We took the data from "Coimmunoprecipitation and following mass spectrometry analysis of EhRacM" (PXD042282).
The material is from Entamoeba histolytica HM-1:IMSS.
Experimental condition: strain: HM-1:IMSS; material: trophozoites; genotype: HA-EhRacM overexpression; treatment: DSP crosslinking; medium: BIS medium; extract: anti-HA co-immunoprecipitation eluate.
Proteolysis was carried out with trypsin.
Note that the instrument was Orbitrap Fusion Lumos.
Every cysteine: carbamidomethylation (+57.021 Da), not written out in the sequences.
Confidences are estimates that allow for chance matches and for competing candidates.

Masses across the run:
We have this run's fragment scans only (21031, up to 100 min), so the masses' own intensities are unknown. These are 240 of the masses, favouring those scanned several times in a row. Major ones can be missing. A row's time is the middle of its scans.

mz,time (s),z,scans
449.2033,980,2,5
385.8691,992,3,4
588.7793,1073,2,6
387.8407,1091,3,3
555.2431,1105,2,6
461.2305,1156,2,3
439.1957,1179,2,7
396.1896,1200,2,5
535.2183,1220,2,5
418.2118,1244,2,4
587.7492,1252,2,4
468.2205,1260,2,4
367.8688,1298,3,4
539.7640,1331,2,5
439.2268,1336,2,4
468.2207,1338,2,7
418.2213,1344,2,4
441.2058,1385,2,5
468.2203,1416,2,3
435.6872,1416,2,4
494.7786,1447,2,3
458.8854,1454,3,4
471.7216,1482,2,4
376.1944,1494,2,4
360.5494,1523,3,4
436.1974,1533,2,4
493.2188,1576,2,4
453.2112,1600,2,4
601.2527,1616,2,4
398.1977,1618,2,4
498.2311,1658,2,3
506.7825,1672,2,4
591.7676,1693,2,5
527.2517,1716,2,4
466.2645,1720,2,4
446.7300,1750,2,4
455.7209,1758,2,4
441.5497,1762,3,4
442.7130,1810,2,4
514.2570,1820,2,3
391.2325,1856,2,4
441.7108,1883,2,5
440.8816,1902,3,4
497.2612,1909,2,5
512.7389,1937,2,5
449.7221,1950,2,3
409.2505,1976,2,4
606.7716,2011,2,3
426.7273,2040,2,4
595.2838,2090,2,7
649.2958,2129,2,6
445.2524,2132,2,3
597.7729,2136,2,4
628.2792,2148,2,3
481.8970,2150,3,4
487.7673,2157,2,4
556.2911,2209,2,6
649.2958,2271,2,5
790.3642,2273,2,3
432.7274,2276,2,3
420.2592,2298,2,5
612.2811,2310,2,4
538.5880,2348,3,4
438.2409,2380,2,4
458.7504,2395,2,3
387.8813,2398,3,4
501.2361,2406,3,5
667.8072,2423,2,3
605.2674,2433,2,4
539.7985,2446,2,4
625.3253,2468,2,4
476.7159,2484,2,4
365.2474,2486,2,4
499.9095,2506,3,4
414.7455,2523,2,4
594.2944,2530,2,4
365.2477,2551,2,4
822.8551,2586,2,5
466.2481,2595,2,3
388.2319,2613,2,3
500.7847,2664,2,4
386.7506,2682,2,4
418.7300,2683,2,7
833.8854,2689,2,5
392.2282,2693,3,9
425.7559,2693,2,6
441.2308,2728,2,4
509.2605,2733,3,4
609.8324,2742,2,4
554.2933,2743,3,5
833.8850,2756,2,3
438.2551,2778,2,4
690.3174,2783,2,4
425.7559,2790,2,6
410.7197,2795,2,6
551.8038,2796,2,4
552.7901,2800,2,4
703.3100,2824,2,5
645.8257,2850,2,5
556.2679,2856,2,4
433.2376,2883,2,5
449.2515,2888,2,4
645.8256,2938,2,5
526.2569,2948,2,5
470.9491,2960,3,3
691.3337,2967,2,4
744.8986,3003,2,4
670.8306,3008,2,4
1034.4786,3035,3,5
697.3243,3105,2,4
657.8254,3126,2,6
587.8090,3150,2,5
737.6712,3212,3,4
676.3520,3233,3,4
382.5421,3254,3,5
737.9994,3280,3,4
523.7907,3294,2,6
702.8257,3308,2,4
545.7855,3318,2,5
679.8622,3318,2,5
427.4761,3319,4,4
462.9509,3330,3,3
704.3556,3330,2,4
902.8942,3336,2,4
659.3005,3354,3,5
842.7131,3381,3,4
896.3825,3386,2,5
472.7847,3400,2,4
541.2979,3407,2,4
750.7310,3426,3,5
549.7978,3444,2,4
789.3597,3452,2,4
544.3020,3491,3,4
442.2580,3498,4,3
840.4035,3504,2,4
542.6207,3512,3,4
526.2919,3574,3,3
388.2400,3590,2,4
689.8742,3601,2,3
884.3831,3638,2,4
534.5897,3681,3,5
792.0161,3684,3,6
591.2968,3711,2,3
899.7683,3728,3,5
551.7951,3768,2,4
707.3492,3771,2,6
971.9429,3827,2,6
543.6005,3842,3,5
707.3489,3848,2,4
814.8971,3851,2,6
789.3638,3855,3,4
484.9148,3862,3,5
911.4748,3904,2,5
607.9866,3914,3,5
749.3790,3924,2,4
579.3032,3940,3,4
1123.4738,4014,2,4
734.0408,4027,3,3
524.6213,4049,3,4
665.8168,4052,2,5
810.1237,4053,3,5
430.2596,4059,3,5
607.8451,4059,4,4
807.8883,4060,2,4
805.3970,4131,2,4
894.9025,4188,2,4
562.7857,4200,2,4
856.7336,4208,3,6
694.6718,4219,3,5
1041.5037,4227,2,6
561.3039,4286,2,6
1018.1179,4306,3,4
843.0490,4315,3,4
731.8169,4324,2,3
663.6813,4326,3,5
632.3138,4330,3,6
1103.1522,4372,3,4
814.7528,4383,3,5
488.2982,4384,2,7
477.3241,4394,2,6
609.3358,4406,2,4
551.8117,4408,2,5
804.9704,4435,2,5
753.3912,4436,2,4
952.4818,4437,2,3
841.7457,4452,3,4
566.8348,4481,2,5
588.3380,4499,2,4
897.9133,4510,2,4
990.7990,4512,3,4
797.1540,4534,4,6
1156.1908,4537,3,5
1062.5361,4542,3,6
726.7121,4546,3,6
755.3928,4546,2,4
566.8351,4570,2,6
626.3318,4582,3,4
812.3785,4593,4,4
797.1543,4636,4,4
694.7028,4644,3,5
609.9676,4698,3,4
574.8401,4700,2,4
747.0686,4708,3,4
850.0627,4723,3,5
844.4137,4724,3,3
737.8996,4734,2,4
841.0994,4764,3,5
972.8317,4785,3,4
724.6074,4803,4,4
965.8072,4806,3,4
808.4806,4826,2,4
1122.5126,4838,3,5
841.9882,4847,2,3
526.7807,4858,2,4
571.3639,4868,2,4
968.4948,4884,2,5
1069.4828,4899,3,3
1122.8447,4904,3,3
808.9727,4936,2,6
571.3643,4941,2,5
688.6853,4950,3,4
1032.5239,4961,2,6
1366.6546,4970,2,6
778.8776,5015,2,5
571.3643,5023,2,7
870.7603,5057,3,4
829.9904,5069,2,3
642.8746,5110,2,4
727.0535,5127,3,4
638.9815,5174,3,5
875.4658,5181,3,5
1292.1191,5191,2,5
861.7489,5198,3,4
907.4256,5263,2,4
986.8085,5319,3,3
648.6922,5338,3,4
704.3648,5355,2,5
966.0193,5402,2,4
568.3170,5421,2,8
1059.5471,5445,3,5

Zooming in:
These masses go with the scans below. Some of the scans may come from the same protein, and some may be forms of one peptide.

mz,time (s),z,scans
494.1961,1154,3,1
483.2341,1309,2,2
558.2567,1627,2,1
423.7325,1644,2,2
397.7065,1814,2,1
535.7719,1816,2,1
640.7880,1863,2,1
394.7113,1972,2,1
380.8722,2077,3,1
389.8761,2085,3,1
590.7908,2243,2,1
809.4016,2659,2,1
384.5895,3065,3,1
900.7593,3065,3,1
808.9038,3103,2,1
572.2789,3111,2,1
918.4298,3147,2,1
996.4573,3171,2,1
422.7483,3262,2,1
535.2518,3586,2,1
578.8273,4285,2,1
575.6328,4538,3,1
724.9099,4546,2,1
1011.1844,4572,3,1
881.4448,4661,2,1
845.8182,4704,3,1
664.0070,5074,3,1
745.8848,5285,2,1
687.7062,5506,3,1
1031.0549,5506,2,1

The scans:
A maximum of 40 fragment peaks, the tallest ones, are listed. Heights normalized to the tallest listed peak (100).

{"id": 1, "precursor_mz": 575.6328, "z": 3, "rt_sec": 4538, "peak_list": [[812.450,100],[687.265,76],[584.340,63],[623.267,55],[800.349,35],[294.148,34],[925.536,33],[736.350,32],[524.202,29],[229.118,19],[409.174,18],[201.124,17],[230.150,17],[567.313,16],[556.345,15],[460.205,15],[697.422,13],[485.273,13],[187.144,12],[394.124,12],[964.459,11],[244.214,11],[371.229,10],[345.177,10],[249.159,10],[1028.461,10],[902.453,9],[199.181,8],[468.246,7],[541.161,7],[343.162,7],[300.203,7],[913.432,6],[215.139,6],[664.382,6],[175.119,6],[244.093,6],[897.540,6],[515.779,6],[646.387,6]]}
Proposed peptide: KIENVLDILYDDM[Oxidation]K
Certainty: near certain
Next best: none
Fragment matches: {"812.45": "b7", "687.27": "y5", "584.34": "b5", "623.27": "y5-CH4SO", "800.35": "y6", "294.15": "y2", "925.54": "b8", "736.35": "y6-CH4SO", "524.20": "y4", "229.12": "int. LD", "409.17": "y3", "201.12": "int. LD-CO", "230.15": "y2-CH4SO", "567.31": "b5-NH3", "556.35": "a5", "460.21": "y4-CH4SO", "697.42": "b6", "485.27": "b4", "394.12": "int. YDD", "964.46": "y8-CH4SO", "371.23": "b3", "345.18": "y3-CH4SO", "1028.46": "y8", "468.25": "b4-NH3", "541.16": "int. YDDM[Oxidation]", "343.16": "int. ENV", "913.43": "y7", "244.09": "int. EN", "897.54": "a8"}

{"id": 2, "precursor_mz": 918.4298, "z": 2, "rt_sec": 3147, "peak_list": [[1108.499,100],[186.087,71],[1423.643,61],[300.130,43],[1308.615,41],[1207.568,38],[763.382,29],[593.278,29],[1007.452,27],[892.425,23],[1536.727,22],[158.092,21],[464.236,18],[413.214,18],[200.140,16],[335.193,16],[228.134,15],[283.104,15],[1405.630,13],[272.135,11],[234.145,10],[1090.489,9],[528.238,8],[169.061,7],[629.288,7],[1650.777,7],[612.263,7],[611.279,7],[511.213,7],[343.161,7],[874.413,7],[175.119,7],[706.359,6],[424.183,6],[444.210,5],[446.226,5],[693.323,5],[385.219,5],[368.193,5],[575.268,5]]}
Proposed peptide: NANLDTVTDEGIEETSK
Certainty: near certain
Next best: none
Fragment matches: {"1108.50": "y10", "186.09": "b2", "1423.64": "y13", "300.13": "b3", "1308.62": "y12", "1207.57": "y11", "763.38": "y7", "593.28": "y5", "1007.45": "y9", "892.43": "y8", "1536.73": "y14", "158.09": "a2", "464.24": "y4", "413.21": "b4", "200.14": "int. NL-CO", "335.19": "y3", "228.13": "int. NL", "283.10": "b3-NH3", "1405.63": "y13-H2O", "272.14": "a3", "234.15": "y2", "1090.49": "y10-H2O", "528.24": "b5", "169.06": "b2-NH3", "629.29": "b6", "1650.78": "y15", "612.26": "b6-NH3", "611.28": "b6-H2O", "511.21": "b5-NH3", "343.16": "int. NLD", "874.41": "y8-H2O", "706.36": "y6", "444.21": "int. NLDT", "446.23": "y4-H2O", "385.22": "a4", "575.27": "y5-H2O"}

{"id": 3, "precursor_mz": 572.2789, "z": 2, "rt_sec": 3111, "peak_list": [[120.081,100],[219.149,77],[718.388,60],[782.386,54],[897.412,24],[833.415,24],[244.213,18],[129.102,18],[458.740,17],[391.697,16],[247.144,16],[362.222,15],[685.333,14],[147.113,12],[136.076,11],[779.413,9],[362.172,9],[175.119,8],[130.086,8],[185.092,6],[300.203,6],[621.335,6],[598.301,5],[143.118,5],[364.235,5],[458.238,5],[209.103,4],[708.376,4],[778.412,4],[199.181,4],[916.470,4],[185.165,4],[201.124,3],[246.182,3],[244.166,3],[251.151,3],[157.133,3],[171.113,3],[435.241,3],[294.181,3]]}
Proposed peptide: FVDPSYM[Oxidation]IR
Certainty: near certain
Next best: none
Fragment matches: {"120.08": "Imm-F", "219.15": "a2", "718.39": "y6-CH4SO", "782.39": "y6", "897.41": "y7", "833.42": "y7-CH4SO", "391.70": "y6^2+", "247.14": "b2", "685.33": "y5", "136.08": "Imm-Y", "362.17": "b3", "175.12": "y1", "185.09": "int. PS", "621.34": "y5-CH4SO", "598.30": "y4", "435.24": "y3"}

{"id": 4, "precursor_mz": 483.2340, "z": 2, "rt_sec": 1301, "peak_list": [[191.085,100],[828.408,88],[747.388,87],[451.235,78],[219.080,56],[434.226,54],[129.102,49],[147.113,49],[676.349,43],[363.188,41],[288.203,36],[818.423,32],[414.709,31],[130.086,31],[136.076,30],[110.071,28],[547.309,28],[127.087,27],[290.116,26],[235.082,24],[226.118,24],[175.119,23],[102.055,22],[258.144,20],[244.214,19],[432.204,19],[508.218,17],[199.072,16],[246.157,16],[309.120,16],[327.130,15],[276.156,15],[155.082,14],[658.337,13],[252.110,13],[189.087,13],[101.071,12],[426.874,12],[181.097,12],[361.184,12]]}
Proposed peptide: M[Oxidation]AAEIASEK
Certainty: near certain
Next best: none
Fragment matches: {"191.09": "a2", "747.39": "y7", "451.24": "precursor-CH4SO^2+", "219.08": "b2", "434.23": "y4", "129.10": "y1-H2O", "147.11": "y1", "676.35": "y6", "363.19": "y3", "818.42": "y8", "130.09": "y1-NH3", "547.31": "y5", "290.12": "b3", "226.12": "b3-CH4SO", "102.06": "Imm-E", "258.14": "y2-H2O", "276.16": "y2", "155.08": "b2-CH4SO", "658.34": "y6-H2O"}

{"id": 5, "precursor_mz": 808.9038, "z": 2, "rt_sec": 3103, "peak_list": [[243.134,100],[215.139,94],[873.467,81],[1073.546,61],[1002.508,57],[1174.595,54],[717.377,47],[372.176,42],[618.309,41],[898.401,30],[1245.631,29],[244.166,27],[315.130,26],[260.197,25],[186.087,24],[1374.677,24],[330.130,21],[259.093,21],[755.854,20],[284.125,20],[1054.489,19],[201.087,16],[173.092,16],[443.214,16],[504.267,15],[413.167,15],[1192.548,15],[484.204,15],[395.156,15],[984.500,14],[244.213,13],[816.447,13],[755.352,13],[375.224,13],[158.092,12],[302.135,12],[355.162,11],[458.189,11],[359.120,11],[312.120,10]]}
Proposed peptide: IEEATAEGVVNEDIK
Certainty: near certain
Next best: none
Fragment matches: {"243.13": "b2", "215.14": "a2", "873.47": "y8", "1073.55": "y10", "1002.51": "y9", "1174.60": "y11", "717.38": "y6", "372.18": "b3", "618.31": "y5", "1245.63": "y12", "260.20": "y2", "1374.68": "y13", "330.13": "int. EEA", "259.09": "int. EE", "284.13": "int. EAT-H2O", "201.09": "int. EA", "173.09": "int. AT", "443.21": "b4", "504.27": "y4", "984.50": "y9-H2O", "816.45": "y7", "375.22": "y3", "302.14": "int. EAT", "458.19": "int. VNED", "359.12": "int. NED", "312.12": "int. EEA-H2O"}

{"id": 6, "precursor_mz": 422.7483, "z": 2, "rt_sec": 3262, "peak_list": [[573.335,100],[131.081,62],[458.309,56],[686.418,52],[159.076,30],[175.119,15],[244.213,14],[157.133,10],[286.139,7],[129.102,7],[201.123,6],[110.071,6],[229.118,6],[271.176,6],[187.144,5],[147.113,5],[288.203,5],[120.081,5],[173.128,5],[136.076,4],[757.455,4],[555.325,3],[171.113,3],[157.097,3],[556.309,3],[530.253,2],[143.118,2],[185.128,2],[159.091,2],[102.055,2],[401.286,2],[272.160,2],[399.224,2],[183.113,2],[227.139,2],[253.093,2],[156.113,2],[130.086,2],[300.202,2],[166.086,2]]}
Proposed peptide: SAIDGLIR
Certainty: near certain
Next best: none
Fragment matches: {"573.34": "y5", "131.08": "a2", "458.31": "y4", "686.42": "y6", "159.08": "b2", "175.12": "y1", "157.13": "int. AI-CO", "286.14": "int. IDG", "201.12": "int. ID-CO", "229.12": "int. ID", "271.18": "y2-NH3", "288.20": "y2", "757.46": "y7", "555.33": "y5-H2O", "171.11": "int. GL", "556.31": "y5-NH3", "143.12": "int. GL-CO", "185.13": "int. AI", "401.29": "y3", "272.16": "b3", "399.22": "int. IDGL"}

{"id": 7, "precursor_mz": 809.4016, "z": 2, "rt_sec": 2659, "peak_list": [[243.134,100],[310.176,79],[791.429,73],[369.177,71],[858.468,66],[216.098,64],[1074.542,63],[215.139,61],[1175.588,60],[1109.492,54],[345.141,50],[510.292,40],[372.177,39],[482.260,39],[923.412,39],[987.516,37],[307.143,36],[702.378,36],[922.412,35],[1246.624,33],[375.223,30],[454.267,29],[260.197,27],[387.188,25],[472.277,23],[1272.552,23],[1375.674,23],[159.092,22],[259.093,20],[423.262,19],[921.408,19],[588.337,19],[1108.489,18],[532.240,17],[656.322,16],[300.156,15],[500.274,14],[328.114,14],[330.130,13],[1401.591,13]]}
Proposed peptide: IEEATSEGVNNVDIK
Certainty: near certain
Next best: none
Fragment matches: {"243.13": "b2", "858.47": "y8", "1074.54": "y10", "215.14": "a2", "1175.59": "y11", "372.18": "b3", "987.52": "y9", "702.38": "y6", "1246.62": "y12", "375.22": "y3", "260.20": "y2", "1375.67": "y13", "259.09": "int. EE", "588.34": "y5", "330.13": "int. EEA"}

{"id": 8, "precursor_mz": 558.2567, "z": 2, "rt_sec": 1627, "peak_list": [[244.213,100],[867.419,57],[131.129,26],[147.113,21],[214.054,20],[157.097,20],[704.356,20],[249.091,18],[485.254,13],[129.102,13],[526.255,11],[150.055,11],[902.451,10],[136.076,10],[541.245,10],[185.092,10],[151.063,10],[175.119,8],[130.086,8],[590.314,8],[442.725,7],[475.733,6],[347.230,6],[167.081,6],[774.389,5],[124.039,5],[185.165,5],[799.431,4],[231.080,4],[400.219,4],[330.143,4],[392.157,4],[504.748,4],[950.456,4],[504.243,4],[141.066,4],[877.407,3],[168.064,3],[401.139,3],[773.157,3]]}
Proposed peptide: TM[Oxidation]YNNESIK
Certainty: near certain
Next best: none
Fragment matches: {"867.42": "y7", "147.11": "y1", "704.36": "y6", "249.09": "b2", "129.10": "y1-H2O", "526.26": "precursor-CH4SO^2+", "136.08": "Imm-Y", "185.09": "b2-CH4SO", "130.09": "y1-NH3", "590.31": "y5", "347.23": "y3", "231.08": "b2-H2O", "392.16": "int. YNN", "950.46": "y8-CH4SO"}

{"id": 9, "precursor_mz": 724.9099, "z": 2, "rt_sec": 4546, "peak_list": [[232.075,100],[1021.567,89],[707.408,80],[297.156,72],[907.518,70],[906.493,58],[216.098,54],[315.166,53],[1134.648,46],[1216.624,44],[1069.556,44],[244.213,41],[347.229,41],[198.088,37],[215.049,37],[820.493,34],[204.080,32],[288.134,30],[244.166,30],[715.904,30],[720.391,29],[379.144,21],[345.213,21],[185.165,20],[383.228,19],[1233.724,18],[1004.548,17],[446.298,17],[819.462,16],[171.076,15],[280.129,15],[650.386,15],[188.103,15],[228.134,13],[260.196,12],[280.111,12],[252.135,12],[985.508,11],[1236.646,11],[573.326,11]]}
Proposed peptide: QSVINSLGGFVSLK
Certainty: near certain
Next best: none
Fragment matches: {"1021.57": "y10", "707.41": "y7", "297.16": "b3-H2O", "907.52": "y9", "216.10": "b2", "315.17": "b3", "1134.65": "y11", "347.23": "y3", "198.09": "b2-H2O", "820.49": "y8", "715.90": "precursor-H2O^2+", "1233.72": "y12", "1004.55": "y10-NH3", "446.30": "y4", "650.39": "y6", "188.10": "a2", "228.13": "int. IN", "260.20": "y2", "985.51": "b10-H2O"}
Probably co-isolated: ACFYSVFLDTPK [z=2] - b2 232.08, y2 244.17, y3 345.21, b3 379.14, y5 573.33, y6 720.39, y7 819.46, y8 906.49, y9 1069.56, y10 1216.62

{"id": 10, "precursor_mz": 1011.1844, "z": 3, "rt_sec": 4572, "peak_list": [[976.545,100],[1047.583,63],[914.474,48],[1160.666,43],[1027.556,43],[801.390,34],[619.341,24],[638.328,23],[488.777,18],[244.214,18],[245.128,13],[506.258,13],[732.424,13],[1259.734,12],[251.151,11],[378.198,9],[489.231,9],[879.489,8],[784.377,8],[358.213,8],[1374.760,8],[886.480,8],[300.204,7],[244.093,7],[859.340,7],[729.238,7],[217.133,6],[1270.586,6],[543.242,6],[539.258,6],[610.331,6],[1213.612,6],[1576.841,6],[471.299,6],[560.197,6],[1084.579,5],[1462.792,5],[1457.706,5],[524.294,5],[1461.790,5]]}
Proposed peptide: IHSSNVYIIGENENSDVIAPFIIQSGSK
Certainty: near certain
Next best: none
Fragment matches: {"976.55": "y9", "1047.58": "y10", "914.47": "b8", "1160.67": "y11", "1027.56": "b9", "801.39": "b7", "619.34": "y6", "638.33": "b6", "488.78": "y9^2+", "245.13": "int. PF", "506.26": "y5", "732.42": "y7", "1259.73": "y12", "251.15": "b2", "378.20": "y4", "489.23": "y5-NH3", "879.49": "y8", "358.21": "int. PFI", "1374.76": "y13", "886.48": "a8", "244.09": "int. EN", "217.13": "int. PF-CO", "539.26": "b5", "610.33": "a6", "1213.61": "b11", "471.30": "int. PFII", "1084.58": "b10", "1462.79": "y14 13C", "524.29": "y10^2+", "1461.79": "y14"}

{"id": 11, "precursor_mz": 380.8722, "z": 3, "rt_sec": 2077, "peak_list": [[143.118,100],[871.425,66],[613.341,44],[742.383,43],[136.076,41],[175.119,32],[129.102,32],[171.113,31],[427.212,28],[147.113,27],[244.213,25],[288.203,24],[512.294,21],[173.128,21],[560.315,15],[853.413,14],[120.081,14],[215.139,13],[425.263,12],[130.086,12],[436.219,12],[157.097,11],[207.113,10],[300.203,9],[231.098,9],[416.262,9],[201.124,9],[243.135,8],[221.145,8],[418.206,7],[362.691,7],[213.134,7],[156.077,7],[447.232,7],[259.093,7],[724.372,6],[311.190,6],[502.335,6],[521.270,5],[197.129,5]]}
Proposed peptide: VGIEETSHIR
Certainty: near certain
Next best: none
Fragment matches: {"143.12": "int. GI-CO", "871.43": "y7", "613.34": "y5", "742.38": "y6", "175.12": "y1", "129.10": "a2", "171.11": "int. GI", "288.20": "y2", "512.29": "y4", "215.14": "int. IE-CO", "425.26": "y3", "436.22": "y7^2+", "157.10": "b2", "231.10": "int. ET", "243.14": "int. IE", "362.69": "y6-H2O^2+", "213.13": "y3^2+", "259.09": "int. EE", "724.37": "y6-H2O", "521.27": "y9^2+"}

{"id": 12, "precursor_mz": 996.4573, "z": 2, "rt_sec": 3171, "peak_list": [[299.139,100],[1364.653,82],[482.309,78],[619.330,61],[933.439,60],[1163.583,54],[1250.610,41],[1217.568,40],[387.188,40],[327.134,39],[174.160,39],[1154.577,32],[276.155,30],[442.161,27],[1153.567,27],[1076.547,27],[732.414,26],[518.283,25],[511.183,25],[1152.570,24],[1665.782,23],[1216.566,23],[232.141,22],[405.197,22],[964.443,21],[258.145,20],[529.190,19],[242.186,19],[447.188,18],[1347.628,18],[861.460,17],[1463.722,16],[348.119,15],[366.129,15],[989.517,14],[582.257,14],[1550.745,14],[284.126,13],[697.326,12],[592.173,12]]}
Proposed peptide: YYDSVNSSSQELTIEEK
Certainty: near certain
Next best: none
Fragment matches: {"299.14": "a2", "1364.65": "y12", "619.33": "y5", "1163.58": "y10", "1250.61": "y11", "387.19": "y3-H2O", "327.13": "b2", "276.16": "y2", "442.16": "b3", "1076.55": "y9", "732.41": "y6", "518.28": "y4", "511.18": "b4-H2O", "1665.78": "y15", "405.20": "y3", "258.15": "y2-H2O", "529.19": "b4", "1347.63": "y12-NH3", "861.46": "y7", "1463.72": "y13", "348.12": "int. YDS-H2O", "366.13": "int. YDS", "989.52": "y8", "1550.75": "y14"}

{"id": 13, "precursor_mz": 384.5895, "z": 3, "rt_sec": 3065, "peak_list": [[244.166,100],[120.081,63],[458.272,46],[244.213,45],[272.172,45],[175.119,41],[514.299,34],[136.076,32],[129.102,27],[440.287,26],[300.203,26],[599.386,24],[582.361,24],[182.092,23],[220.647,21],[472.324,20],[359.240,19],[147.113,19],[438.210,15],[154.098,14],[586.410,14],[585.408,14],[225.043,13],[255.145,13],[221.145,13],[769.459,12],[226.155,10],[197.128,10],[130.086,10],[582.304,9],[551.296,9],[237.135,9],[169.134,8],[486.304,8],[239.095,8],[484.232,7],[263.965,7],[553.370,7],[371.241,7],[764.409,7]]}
Proposed peptide: LPKEVILAIR
Certainty: likely
Next best: none
Fragment matches: {"175.12": "y1", "472.32": "y4", "359.24": "y3", "585.41": "y5"}

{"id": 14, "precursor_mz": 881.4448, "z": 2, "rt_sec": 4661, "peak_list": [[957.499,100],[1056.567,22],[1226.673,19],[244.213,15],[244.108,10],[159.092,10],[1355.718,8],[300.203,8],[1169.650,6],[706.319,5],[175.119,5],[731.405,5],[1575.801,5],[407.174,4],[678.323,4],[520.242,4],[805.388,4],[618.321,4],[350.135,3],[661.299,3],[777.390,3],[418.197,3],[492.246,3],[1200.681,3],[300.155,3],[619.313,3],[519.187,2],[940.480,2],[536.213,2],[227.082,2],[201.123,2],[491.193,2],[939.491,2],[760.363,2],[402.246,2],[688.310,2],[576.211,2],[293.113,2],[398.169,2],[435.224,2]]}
Proposed peptide: WGYEGLVPELSEVQR
Certainty: near certain
Next best: none
Fragment matches: {"957.50": "y8", "1056.57": "y9", "1226.67": "y11", "244.11": "b2", "159.09": "Imm-W", "1355.72": "y12", "1169.65": "y10", "706.32": "b6", "175.12": "y1", "731.41": "y6", "1575.80": "y14", "407.17": "b3", "678.32": "a6", "805.39": "b7", "618.32": "y5", "350.14": "int. GYE", "777.39": "a7", "300.16": "int. EGL", "940.48": "y8-NH3", "536.21": "b4", "201.12": "int. LS", "939.49": "y8-H2O", "402.25": "y3", "688.31": "b6-H2O", "293.11": "int. YE"}

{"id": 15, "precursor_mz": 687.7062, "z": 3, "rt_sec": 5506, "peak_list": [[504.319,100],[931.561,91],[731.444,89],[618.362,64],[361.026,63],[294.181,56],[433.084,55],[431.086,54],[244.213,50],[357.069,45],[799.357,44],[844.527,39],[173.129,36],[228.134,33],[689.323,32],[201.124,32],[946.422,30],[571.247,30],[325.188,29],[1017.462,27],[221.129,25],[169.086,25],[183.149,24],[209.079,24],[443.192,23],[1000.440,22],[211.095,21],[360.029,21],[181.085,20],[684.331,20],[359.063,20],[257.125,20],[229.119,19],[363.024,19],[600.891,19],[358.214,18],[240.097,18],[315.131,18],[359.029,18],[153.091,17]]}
Proposed peptide: ADQQQIDFALSLLNPIFK
Certainty: near certain
Next best: none
Fragment matches: {"504.32": "y4", "931.56": "y8", "731.44": "y6", "618.36": "y5", "294.18": "y2", "799.36": "b7", "844.53": "y7", "173.13": "int. LS-CO", "228.13": "int. LN", "201.12": "int. LS", "946.42": "b8", "571.25": "b5", "325.19": "int. LNP", "1017.46": "b9", "443.19": "b4", "1000.44": "b9-NH3", "684.33": "b6", "257.13": "int. QQ", "229.12": "int. ID", "358.21": "int. PIF", "315.13": "b3"}

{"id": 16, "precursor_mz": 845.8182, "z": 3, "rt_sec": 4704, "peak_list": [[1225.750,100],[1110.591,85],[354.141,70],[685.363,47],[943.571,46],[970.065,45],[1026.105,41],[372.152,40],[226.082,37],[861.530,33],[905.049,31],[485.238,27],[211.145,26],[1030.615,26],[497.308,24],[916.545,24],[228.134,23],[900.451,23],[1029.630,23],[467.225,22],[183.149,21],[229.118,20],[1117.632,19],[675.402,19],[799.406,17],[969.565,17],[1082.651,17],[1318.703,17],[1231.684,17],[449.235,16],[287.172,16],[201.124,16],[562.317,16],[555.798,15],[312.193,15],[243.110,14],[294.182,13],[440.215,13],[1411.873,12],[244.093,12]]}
Proposed peptide: ENQLLESPITGKPVIGAIILSSQK
Certainty: near certain
Next best: none
Fragment matches: {"1225.75": "y12", "354.14": "b3-H2O", "1026.11": "y20^2+", "372.15": "b3", "226.08": "b2-H2O", "861.53": "y17^2+", "905.05": "y18^2+", "485.24": "b4", "211.15": "int. PI", "497.31": "int. PITGK", "916.55": "y9", "1029.63": "y10", "467.23": "b4-H2O", "183.15": "int. PI-CO", "675.40": "y6", "969.57": "y19^2+", "1082.65": "y21^2+", "449.24": "y4", "287.17": "int. TGK", "201.12": "int. LS", "562.32": "y5", "312.19": "int. PIT", "243.11": "int. NQ", "294.18": "int. PIT-H2O", "244.09": "b2"}

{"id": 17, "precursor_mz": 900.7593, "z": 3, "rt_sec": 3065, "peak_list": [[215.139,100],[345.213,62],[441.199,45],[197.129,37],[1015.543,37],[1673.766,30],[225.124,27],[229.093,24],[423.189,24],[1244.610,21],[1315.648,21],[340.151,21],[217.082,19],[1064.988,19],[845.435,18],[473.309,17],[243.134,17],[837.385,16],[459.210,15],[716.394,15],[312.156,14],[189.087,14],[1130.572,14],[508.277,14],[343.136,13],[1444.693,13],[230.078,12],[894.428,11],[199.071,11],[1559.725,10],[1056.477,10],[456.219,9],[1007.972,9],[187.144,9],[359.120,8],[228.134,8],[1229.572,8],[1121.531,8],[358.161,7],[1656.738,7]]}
Proposed peptide: EIDTLNNNINDEANDGLENEKPTK
Certainty: near certain
Next best: none
Fragment matches: {"215.14": "a2", "345.21": "y3", "441.20": "b4-H2O", "1015.54": "y9", "1673.77": "y15", "225.12": "b2-H2O", "229.09": "int. NN", "1244.61": "y11", "1315.65": "y12", "340.15": "b3-H2O", "217.08": "int. DT", "1064.99": "y19^2+", "845.44": "y7", "473.31": "y4", "243.13": "b2", "837.39": "y15^2+", "459.21": "b4", "716.39": "y6", "189.09": "int. DT-CO", "1130.57": "y10", "508.28": "y9^2+", "343.14": "int. NNN", "1444.69": "y13", "230.08": "int. ND", "199.07": "int. DT-H2O", "1559.73": "y14", "1056.48": "y19-NH3^2+", "456.22": "int. LNNN", "1007.97": "y18^2+", "359.12": "int. NDE", "228.13": "int. LN", "1229.57": "y22^2+", "1121.53": "y20^2+", "358.16": "b3", "1656.74": "y15-NH3"}

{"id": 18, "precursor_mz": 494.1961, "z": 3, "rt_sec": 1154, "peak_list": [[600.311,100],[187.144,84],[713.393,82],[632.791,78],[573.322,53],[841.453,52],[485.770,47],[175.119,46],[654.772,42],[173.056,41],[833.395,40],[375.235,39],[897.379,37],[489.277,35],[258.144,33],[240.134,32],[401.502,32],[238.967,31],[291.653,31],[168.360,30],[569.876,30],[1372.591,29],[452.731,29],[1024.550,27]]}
Proposed peptide: GDCGGHCM[Oxidation]TNISR
Certainty: very likely
Next best: none
Fragment matches: {"175.12": "y1", "654.77": "y11^2+", "173.06": "b2", "833.40": "y7-CH4SO", "375.24": "y3", "489.28": "y4"}

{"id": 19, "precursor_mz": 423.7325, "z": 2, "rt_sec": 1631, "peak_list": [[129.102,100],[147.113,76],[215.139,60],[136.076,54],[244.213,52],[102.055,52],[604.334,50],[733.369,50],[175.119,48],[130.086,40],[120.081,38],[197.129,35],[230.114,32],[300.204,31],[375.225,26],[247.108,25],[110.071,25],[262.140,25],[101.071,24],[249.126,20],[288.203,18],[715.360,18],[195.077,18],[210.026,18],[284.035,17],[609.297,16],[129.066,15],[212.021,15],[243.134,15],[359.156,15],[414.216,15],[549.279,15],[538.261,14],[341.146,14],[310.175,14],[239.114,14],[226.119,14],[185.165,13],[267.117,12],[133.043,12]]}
Proposed peptide: IETQIDK
Certainty: very likely
Next best: none
Fragment matches: {"129.10": "y1-H2O", "147.11": "y1", "215.14": "a2", "102.06": "Imm-E", "604.33": "y5", "733.37": "y6", "130.09": "y1-NH3", "375.23": "y3", "262.14": "y2", "101.07": "Imm-Q", "715.36": "y6-H2O", "243.13": "b2", "359.16": "int. ETQ", "341.15": "int. ETQ-H2O"}

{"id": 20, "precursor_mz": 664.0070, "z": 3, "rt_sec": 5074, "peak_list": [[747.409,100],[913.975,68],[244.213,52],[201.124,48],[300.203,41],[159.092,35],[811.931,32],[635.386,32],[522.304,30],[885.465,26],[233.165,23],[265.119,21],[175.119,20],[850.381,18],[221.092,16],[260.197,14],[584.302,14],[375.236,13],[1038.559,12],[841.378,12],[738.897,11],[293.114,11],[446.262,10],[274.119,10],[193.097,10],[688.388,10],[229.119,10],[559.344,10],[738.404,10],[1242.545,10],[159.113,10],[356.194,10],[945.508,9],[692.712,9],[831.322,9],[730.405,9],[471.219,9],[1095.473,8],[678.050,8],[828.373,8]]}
Proposed peptide: YGFEPTRDEFLLFLSR
Certainty: near certain
Next best: none
Fragment matches: {"747.41": "y12^2+", "913.98": "y15^2+", "201.12": "int. LS", "811.93": "y13^2+", "635.39": "y5", "522.30": "y4", "885.47": "y14^2+", "175.12": "y1", "221.09": "b2", "375.24": "y3", "738.90": "y12-NH3^2+", "193.10": "a2", "738.40": "y12-H2O^2+", "1242.55": "b10", "1095.47": "b9"}

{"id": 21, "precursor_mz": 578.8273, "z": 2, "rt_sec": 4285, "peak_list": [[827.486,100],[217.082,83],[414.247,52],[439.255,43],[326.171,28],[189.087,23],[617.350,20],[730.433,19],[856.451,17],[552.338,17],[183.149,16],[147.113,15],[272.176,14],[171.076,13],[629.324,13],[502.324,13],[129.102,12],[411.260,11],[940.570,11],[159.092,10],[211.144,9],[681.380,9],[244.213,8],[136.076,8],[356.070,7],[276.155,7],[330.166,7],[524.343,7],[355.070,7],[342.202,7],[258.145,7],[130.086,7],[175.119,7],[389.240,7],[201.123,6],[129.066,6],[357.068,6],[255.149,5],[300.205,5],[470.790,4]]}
Proposed peptide: TDLPIDLIEK
Certainty: near certain
Next best: none
Fragment matches: {"827.49": "y7", "217.08": "b2", "414.25": "y7^2+", "439.26": "int. DLPI", "326.17": "int. DLP", "189.09": "a2", "617.35": "y5", "730.43": "y6", "552.34": "int. PIDLI", "183.15": "int. LP-CO", "147.11": "y1", "502.32": "y4", "129.10": "y1-H2O", "940.57": "y8", "211.14": "int. LP", "681.38": "int. PIDLIE", "276.16": "y2", "330.17": "b3", "342.20": "int. IDL", "258.15": "y2-H2O", "130.09": "y1-NH3", "389.24": "y3", "470.79": "y8^2+"}

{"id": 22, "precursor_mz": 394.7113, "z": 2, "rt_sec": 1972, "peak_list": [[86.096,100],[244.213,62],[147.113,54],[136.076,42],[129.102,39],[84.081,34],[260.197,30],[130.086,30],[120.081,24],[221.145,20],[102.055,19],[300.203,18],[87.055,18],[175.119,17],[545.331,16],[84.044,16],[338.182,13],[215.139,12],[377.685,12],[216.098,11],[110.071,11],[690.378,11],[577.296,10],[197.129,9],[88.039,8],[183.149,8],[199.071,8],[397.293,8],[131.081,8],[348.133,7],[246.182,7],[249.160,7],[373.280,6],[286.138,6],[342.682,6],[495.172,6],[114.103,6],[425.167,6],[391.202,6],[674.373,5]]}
Proposed peptide: NEGDILK
Certainty: very likely
Next best: none
Fragment matches: {"86.10": "Imm-L/I", "147.11": "y1", "129.10": "y1-H2O", "84.08": "Imm-K-NH3", "260.20": "y2", "130.09": "y1-NH3", "102.06": "Imm-E", "87.06": "a1", "545.33": "y5", "84.04": "Imm-E-H2O", "216.10": "a2", "88.04": "Imm-D", "373.28": "y3", "286.14": "int. GDI", "674.37": "y6"}

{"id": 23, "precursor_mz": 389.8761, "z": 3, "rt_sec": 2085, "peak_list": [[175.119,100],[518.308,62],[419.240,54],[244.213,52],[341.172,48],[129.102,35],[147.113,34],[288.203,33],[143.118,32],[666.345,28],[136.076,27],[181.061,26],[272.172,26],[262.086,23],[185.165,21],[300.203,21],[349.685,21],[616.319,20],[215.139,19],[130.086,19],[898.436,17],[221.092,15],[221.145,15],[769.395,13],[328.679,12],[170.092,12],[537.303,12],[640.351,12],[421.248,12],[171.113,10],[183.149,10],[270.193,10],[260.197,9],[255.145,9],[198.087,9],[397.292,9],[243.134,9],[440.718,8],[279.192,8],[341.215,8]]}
Proposed peptide: VGLEENTHIR
Certainty: near certain
Next best: none
Fragment matches: {"175.12": "y1", "129.10": "a2", "288.20": "y2", "898.44": "y7", "769.40": "y6", "640.35": "y5", "270.19": "y2-H2O", "255.15": "y4-NH3^2+"}

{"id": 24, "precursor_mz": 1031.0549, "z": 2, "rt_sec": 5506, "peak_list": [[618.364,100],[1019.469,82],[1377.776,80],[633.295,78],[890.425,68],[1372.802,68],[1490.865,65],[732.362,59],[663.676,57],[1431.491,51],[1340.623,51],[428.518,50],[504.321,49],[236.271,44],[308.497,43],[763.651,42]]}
Proposed peptide: ADQQQIDFALSLLNPIFK
Certainty: toss-up
Next best: none
Fragment matches: {"618.36": "y5", "1377.78": "y12", "1490.87": "y13", "504.32": "y4"}

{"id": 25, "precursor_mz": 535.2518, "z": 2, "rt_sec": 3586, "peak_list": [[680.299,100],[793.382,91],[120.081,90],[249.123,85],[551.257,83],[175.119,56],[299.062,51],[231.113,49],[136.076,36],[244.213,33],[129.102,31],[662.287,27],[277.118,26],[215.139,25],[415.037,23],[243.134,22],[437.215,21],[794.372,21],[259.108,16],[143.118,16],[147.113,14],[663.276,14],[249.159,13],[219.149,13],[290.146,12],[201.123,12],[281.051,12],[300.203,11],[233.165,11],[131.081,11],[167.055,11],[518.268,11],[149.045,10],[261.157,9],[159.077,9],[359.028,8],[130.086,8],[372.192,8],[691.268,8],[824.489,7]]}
Proposed peptide: EFLENFDR
Certainty: near certain
Next best: none
Fragment matches: {"680.30": "y5", "793.38": "y6", "120.08": "Imm-F", "249.12": "a2", "551.26": "y4", "175.12": "y1", "662.29": "y5-H2O", "277.12": "b2", "215.14": "int. LE-CO", "243.13": "int. LE", "437.22": "y3", "259.11": "b2-H2O", "663.28": "y5-NH3", "290.15": "y2", "372.19": "b3-H2O"}

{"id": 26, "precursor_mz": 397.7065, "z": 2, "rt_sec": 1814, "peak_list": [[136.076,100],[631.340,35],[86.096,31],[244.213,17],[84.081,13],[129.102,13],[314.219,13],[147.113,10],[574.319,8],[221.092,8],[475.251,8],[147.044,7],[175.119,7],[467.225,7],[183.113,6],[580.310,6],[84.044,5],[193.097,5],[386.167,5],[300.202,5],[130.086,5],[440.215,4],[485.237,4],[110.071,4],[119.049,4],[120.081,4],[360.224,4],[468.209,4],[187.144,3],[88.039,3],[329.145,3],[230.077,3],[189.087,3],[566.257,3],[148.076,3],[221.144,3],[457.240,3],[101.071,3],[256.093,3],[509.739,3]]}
Proposed peptide: YGVDNVK
Certainty: near certain
Next best: none
Fragment matches: {"136.08": "Imm-Y", "631.34": "y6", "84.08": "Imm-K-NH3", "129.10": "y1-H2O", "147.11": "y1", "574.32": "y5", "221.09": "b2", "475.25": "y4", "193.10": "a2", "386.17": "int. GVDN", "130.09": "y1-NH3", "360.22": "y3", "88.04": "Imm-D", "329.15": "int. VDN", "230.08": "int. DN", "457.24": "y4-H2O"}

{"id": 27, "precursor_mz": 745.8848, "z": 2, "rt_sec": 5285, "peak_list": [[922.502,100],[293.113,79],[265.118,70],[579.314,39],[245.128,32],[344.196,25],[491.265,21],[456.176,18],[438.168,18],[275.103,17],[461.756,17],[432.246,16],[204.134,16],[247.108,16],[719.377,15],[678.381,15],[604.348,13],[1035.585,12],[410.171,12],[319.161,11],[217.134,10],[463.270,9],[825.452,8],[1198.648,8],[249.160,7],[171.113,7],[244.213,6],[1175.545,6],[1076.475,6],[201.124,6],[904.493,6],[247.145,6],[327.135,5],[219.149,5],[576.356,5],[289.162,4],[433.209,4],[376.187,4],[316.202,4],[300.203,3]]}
Proposed peptide: EYYLPFVFLDGK
Certainty: near certain
Next best: none
Fragment matches: {"922.50": "y8", "293.11": "b2", "265.12": "a2", "579.31": "y5", "245.13": "int. PF", "344.20": "int. PFV", "491.27": "int. PFVF", "456.18": "b3", "438.17": "b3-H2O", "275.10": "b2-H2O", "461.76": "y8^2+", "432.25": "y4", "204.13": "y2", "719.38": "int. PFVFLD", "678.38": "y6", "604.35": "int. PFVFL", "1035.59": "y9", "319.16": "y3", "217.13": "int. PF-CO", "825.45": "y7", "1198.65": "y10", "904.49": "y8-H2O", "247.15": "int. FV", "327.14": "int. YY", "219.15": "int. FV-CO", "433.21": "int. FLDG", "376.19": "int. FLD"}

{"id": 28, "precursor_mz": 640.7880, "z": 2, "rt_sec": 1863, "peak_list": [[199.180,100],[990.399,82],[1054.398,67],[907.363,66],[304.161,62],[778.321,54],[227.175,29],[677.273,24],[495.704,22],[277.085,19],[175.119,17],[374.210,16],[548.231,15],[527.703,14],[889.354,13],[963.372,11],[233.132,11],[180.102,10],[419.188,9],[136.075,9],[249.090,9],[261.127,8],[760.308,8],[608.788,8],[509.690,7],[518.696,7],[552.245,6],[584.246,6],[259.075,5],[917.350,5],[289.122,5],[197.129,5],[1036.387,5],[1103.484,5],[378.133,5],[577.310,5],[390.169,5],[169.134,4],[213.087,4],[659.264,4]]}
Proposed peptide: LIM[Oxidation]ETEEDER
Certainty: near certain
Next best: none
Fragment matches: {"199.18": "a2", "990.40": "y8-CH4SO", "1054.40": "y8", "907.36": "y7", "304.16": "y2", "778.32": "y6", "227.18": "b2", "677.27": "y5", "495.70": "y8-CH4SO^2+", "277.09": "int. M[Oxidation]E", "175.12": "y1", "374.21": "b3", "548.23": "y4", "527.70": "y8^2+", "889.35": "y7-H2O", "233.13": "int. IM[Oxidation]-CO", "419.19": "y3", "249.09": "int. M[Oxidation]E-CO", "261.13": "int. IM[Oxidation]", "760.31": "y6-H2O", "608.79": "precursor-CH4SO^2+", "518.70": "y8-H2O^2+", "552.25": "y9-CH4SO^2+", "584.25": "y9^2+", "259.08": "int. M[Oxidation]E-H2O", "1036.39": "y8-H2O", "1103.48": "y9-CH4SO", "378.13": "int. M[Oxidation]ET", "390.17": "int. IM[Oxidation]E", "659.26": "y5-H2O"}

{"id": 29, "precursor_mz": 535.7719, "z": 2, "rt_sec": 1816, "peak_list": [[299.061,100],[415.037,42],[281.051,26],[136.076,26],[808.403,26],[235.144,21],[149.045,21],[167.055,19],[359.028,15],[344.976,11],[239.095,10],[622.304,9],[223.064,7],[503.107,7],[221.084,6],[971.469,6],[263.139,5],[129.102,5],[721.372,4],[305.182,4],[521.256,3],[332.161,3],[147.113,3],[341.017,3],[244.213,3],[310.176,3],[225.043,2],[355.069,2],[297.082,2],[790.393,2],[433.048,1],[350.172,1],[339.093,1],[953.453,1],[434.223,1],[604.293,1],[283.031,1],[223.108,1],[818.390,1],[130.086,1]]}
Proposed peptide: VYSVTSEGTK
Certainty: near certain
Next best: none
Fragment matches: {"136.08": "Imm-Y", "808.40": "y8", "235.14": "a2", "622.30": "y6", "971.47": "y9", "263.14": "b2", "129.10": "y1-H2O", "721.37": "y7", "305.18": "y3", "521.26": "y5", "332.16": "b3-H2O", "147.11": "y1", "790.39": "y8-H2O", "350.17": "b3", "953.45": "y9-H2O", "434.22": "y4", "604.29": "y6-H2O", "130.09": "y1-NH3"}

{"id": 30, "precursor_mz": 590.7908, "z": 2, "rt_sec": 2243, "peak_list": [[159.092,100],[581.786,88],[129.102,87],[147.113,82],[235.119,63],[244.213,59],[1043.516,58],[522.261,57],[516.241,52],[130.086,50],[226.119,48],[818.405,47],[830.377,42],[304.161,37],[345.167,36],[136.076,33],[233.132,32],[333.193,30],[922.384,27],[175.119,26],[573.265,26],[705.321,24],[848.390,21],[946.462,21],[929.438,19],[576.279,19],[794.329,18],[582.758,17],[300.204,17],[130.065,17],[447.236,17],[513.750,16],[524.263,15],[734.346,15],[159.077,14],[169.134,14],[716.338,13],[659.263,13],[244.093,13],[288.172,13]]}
Proposed peptide: HPQIEENWK
Certainty: near certain
Next best: none
Fragment matches: {"159.09": "Imm-W", "581.79": "precursor-H2O^2+", "129.10": "y1-H2O", "147.11": "y1", "235.12": "b2", "1043.52": "y8", "522.26": "y8^2+", "130.09": "y1-NH3", "226.12": "int. PQ", "818.41": "y6", "830.38": "b7-H2O", "345.17": "b3-H2O", "333.19": "y2", "705.32": "y5", "848.39": "b7", "946.46": "y7", "929.44": "y7-NH3", "576.28": "y4", "447.24": "y3", "513.75": "y8-NH3^2+", "734.35": "b6", "716.34": "b6-H2O", "244.09": "int. EN"}

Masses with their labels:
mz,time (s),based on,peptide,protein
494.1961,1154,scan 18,GDCGGHCM[Oxidation]TNISR,VWFA domain-containing protein (C4M5B4)
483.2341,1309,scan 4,M[Oxidation]AAEIASEK,Uncharacterized protein (C4LZW6)
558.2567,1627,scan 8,TM[Oxidation]YNNESIK,VWFA domain-containing protein (C4M5B4)
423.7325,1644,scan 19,IETQIDK,Uncharacterized protein (C4LZW6)
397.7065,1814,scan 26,YGVDNVK,VWFA domain-containing protein (C4M5B4)
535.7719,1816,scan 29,VYSVTSEGTK,VWFA domain-containing protein (C4M5B4)
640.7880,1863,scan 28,LIM[Oxidation]ETEEDER,VWFA domain-containing protein (C4M5B4)
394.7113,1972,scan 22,NEGDILK,Uncharacterized protein (C4LZW6)
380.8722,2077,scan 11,VGIEETSHIR,Uncharacterized protein (C4LZW6)
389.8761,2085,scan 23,VGLEENTHIR,a variant or close relative of Uncharacterized protein (C4LZW6)
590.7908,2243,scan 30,HPQIEENWK,VWFA domain-containing protein (C4M5B4)
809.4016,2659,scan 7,IEEATSEGVNNVDIK,a variant or close relative of Uncharacterized protein (C4LZW6)
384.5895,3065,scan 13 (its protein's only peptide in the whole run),LPKEVILAIR (uncertain),"R3H domain-containing protein (C4MAY2), if the peptide is right (rests on one peptide)"
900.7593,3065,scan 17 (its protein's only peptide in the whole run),EIDTLNNNINDEANDGLENEKPTK,Uncharacterized protein (C4LXX8) (rests on one peptide)
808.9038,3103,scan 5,IEEATAEGVVNEDIK,Uncharacterized protein (C4LZW6)
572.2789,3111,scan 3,FVDPSYM[Oxidation]IR,PPi-PFK
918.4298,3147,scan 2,NANLDTVTDEGIEETSK,VWFA domain-containing protein (C4M5B4)
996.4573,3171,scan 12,YYDSVNSSSQELTIEEK,VWFA domain-containing protein (C4M5B4)
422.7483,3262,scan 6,SAIDGLIR,Uncharacterized protein (C4LZW6)
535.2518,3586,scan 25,EFLENFDR,VWFA domain-containing protein (C4M5B4)
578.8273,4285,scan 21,TDLPIDLIEK,VWFA domain-containing protein (C4M5B4)
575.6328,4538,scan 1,KIENVLDILYDDM[Oxidation]K,Uncharacterized protein (C4LZW6)
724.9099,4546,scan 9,QSVINSLGGFVSLK,VWFA domain-containing protein (C4M5B4)
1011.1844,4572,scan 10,IHSSNVYIIGENENSDVIAPFIIQSGSK,VWFA domain-containing protein (C4M5B4)
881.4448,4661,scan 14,WGYEGLVPELSEVQR,PPi-PFK
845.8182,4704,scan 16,ENQLLESPITGKPVIGAIILSSQK,VWFA domain-containing protein (C4M5B4)
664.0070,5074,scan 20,YGFEPTRDEFLLFLSR,VWFA domain-containing protein (C4M5B4)
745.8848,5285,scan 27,EYYLPFVFLDGK,VWFA domain-containing protein (C4M5B4)
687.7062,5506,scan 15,ADQQQIDFALSLLNPIFK,VWFA domain-containing protein (C4M5B4)
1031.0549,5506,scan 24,ADQQQIDFALSLLNPIFK (uncertain),"VWFA domain-containing protein (C4M5B4), if the peptide is right"

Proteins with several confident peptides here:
- Scans 1, 4, 5, 6, 7, 11, 19, 22 and 23: 9 peptides of Uncharacterized protein (EHI_194550, C4LZW6) or of its close relatives.
- Scans 2, 8, 9, 10, 12, 15, 16, 18, 20, 21, 25, 26, 27, 28, 29 and 30: 16 peptides of VWFA domain-containing protein (EHI_081290, C4M5B4). These scans cover residues 38-44, 69-81, 116-163, 176-183, 204-212, 261-277, 311-327, 381-394, 398-421, 596-625, 648-666 and 688-703 of its 713 residues. Scan 24 may belong here too.
- Scans 3 and 14: 2 peptides of ATP-dependent 6-phosphofructokinase (PPi-PFK, Q27651). These scans cover residues 120-134 and 357-365 of its 436 residues.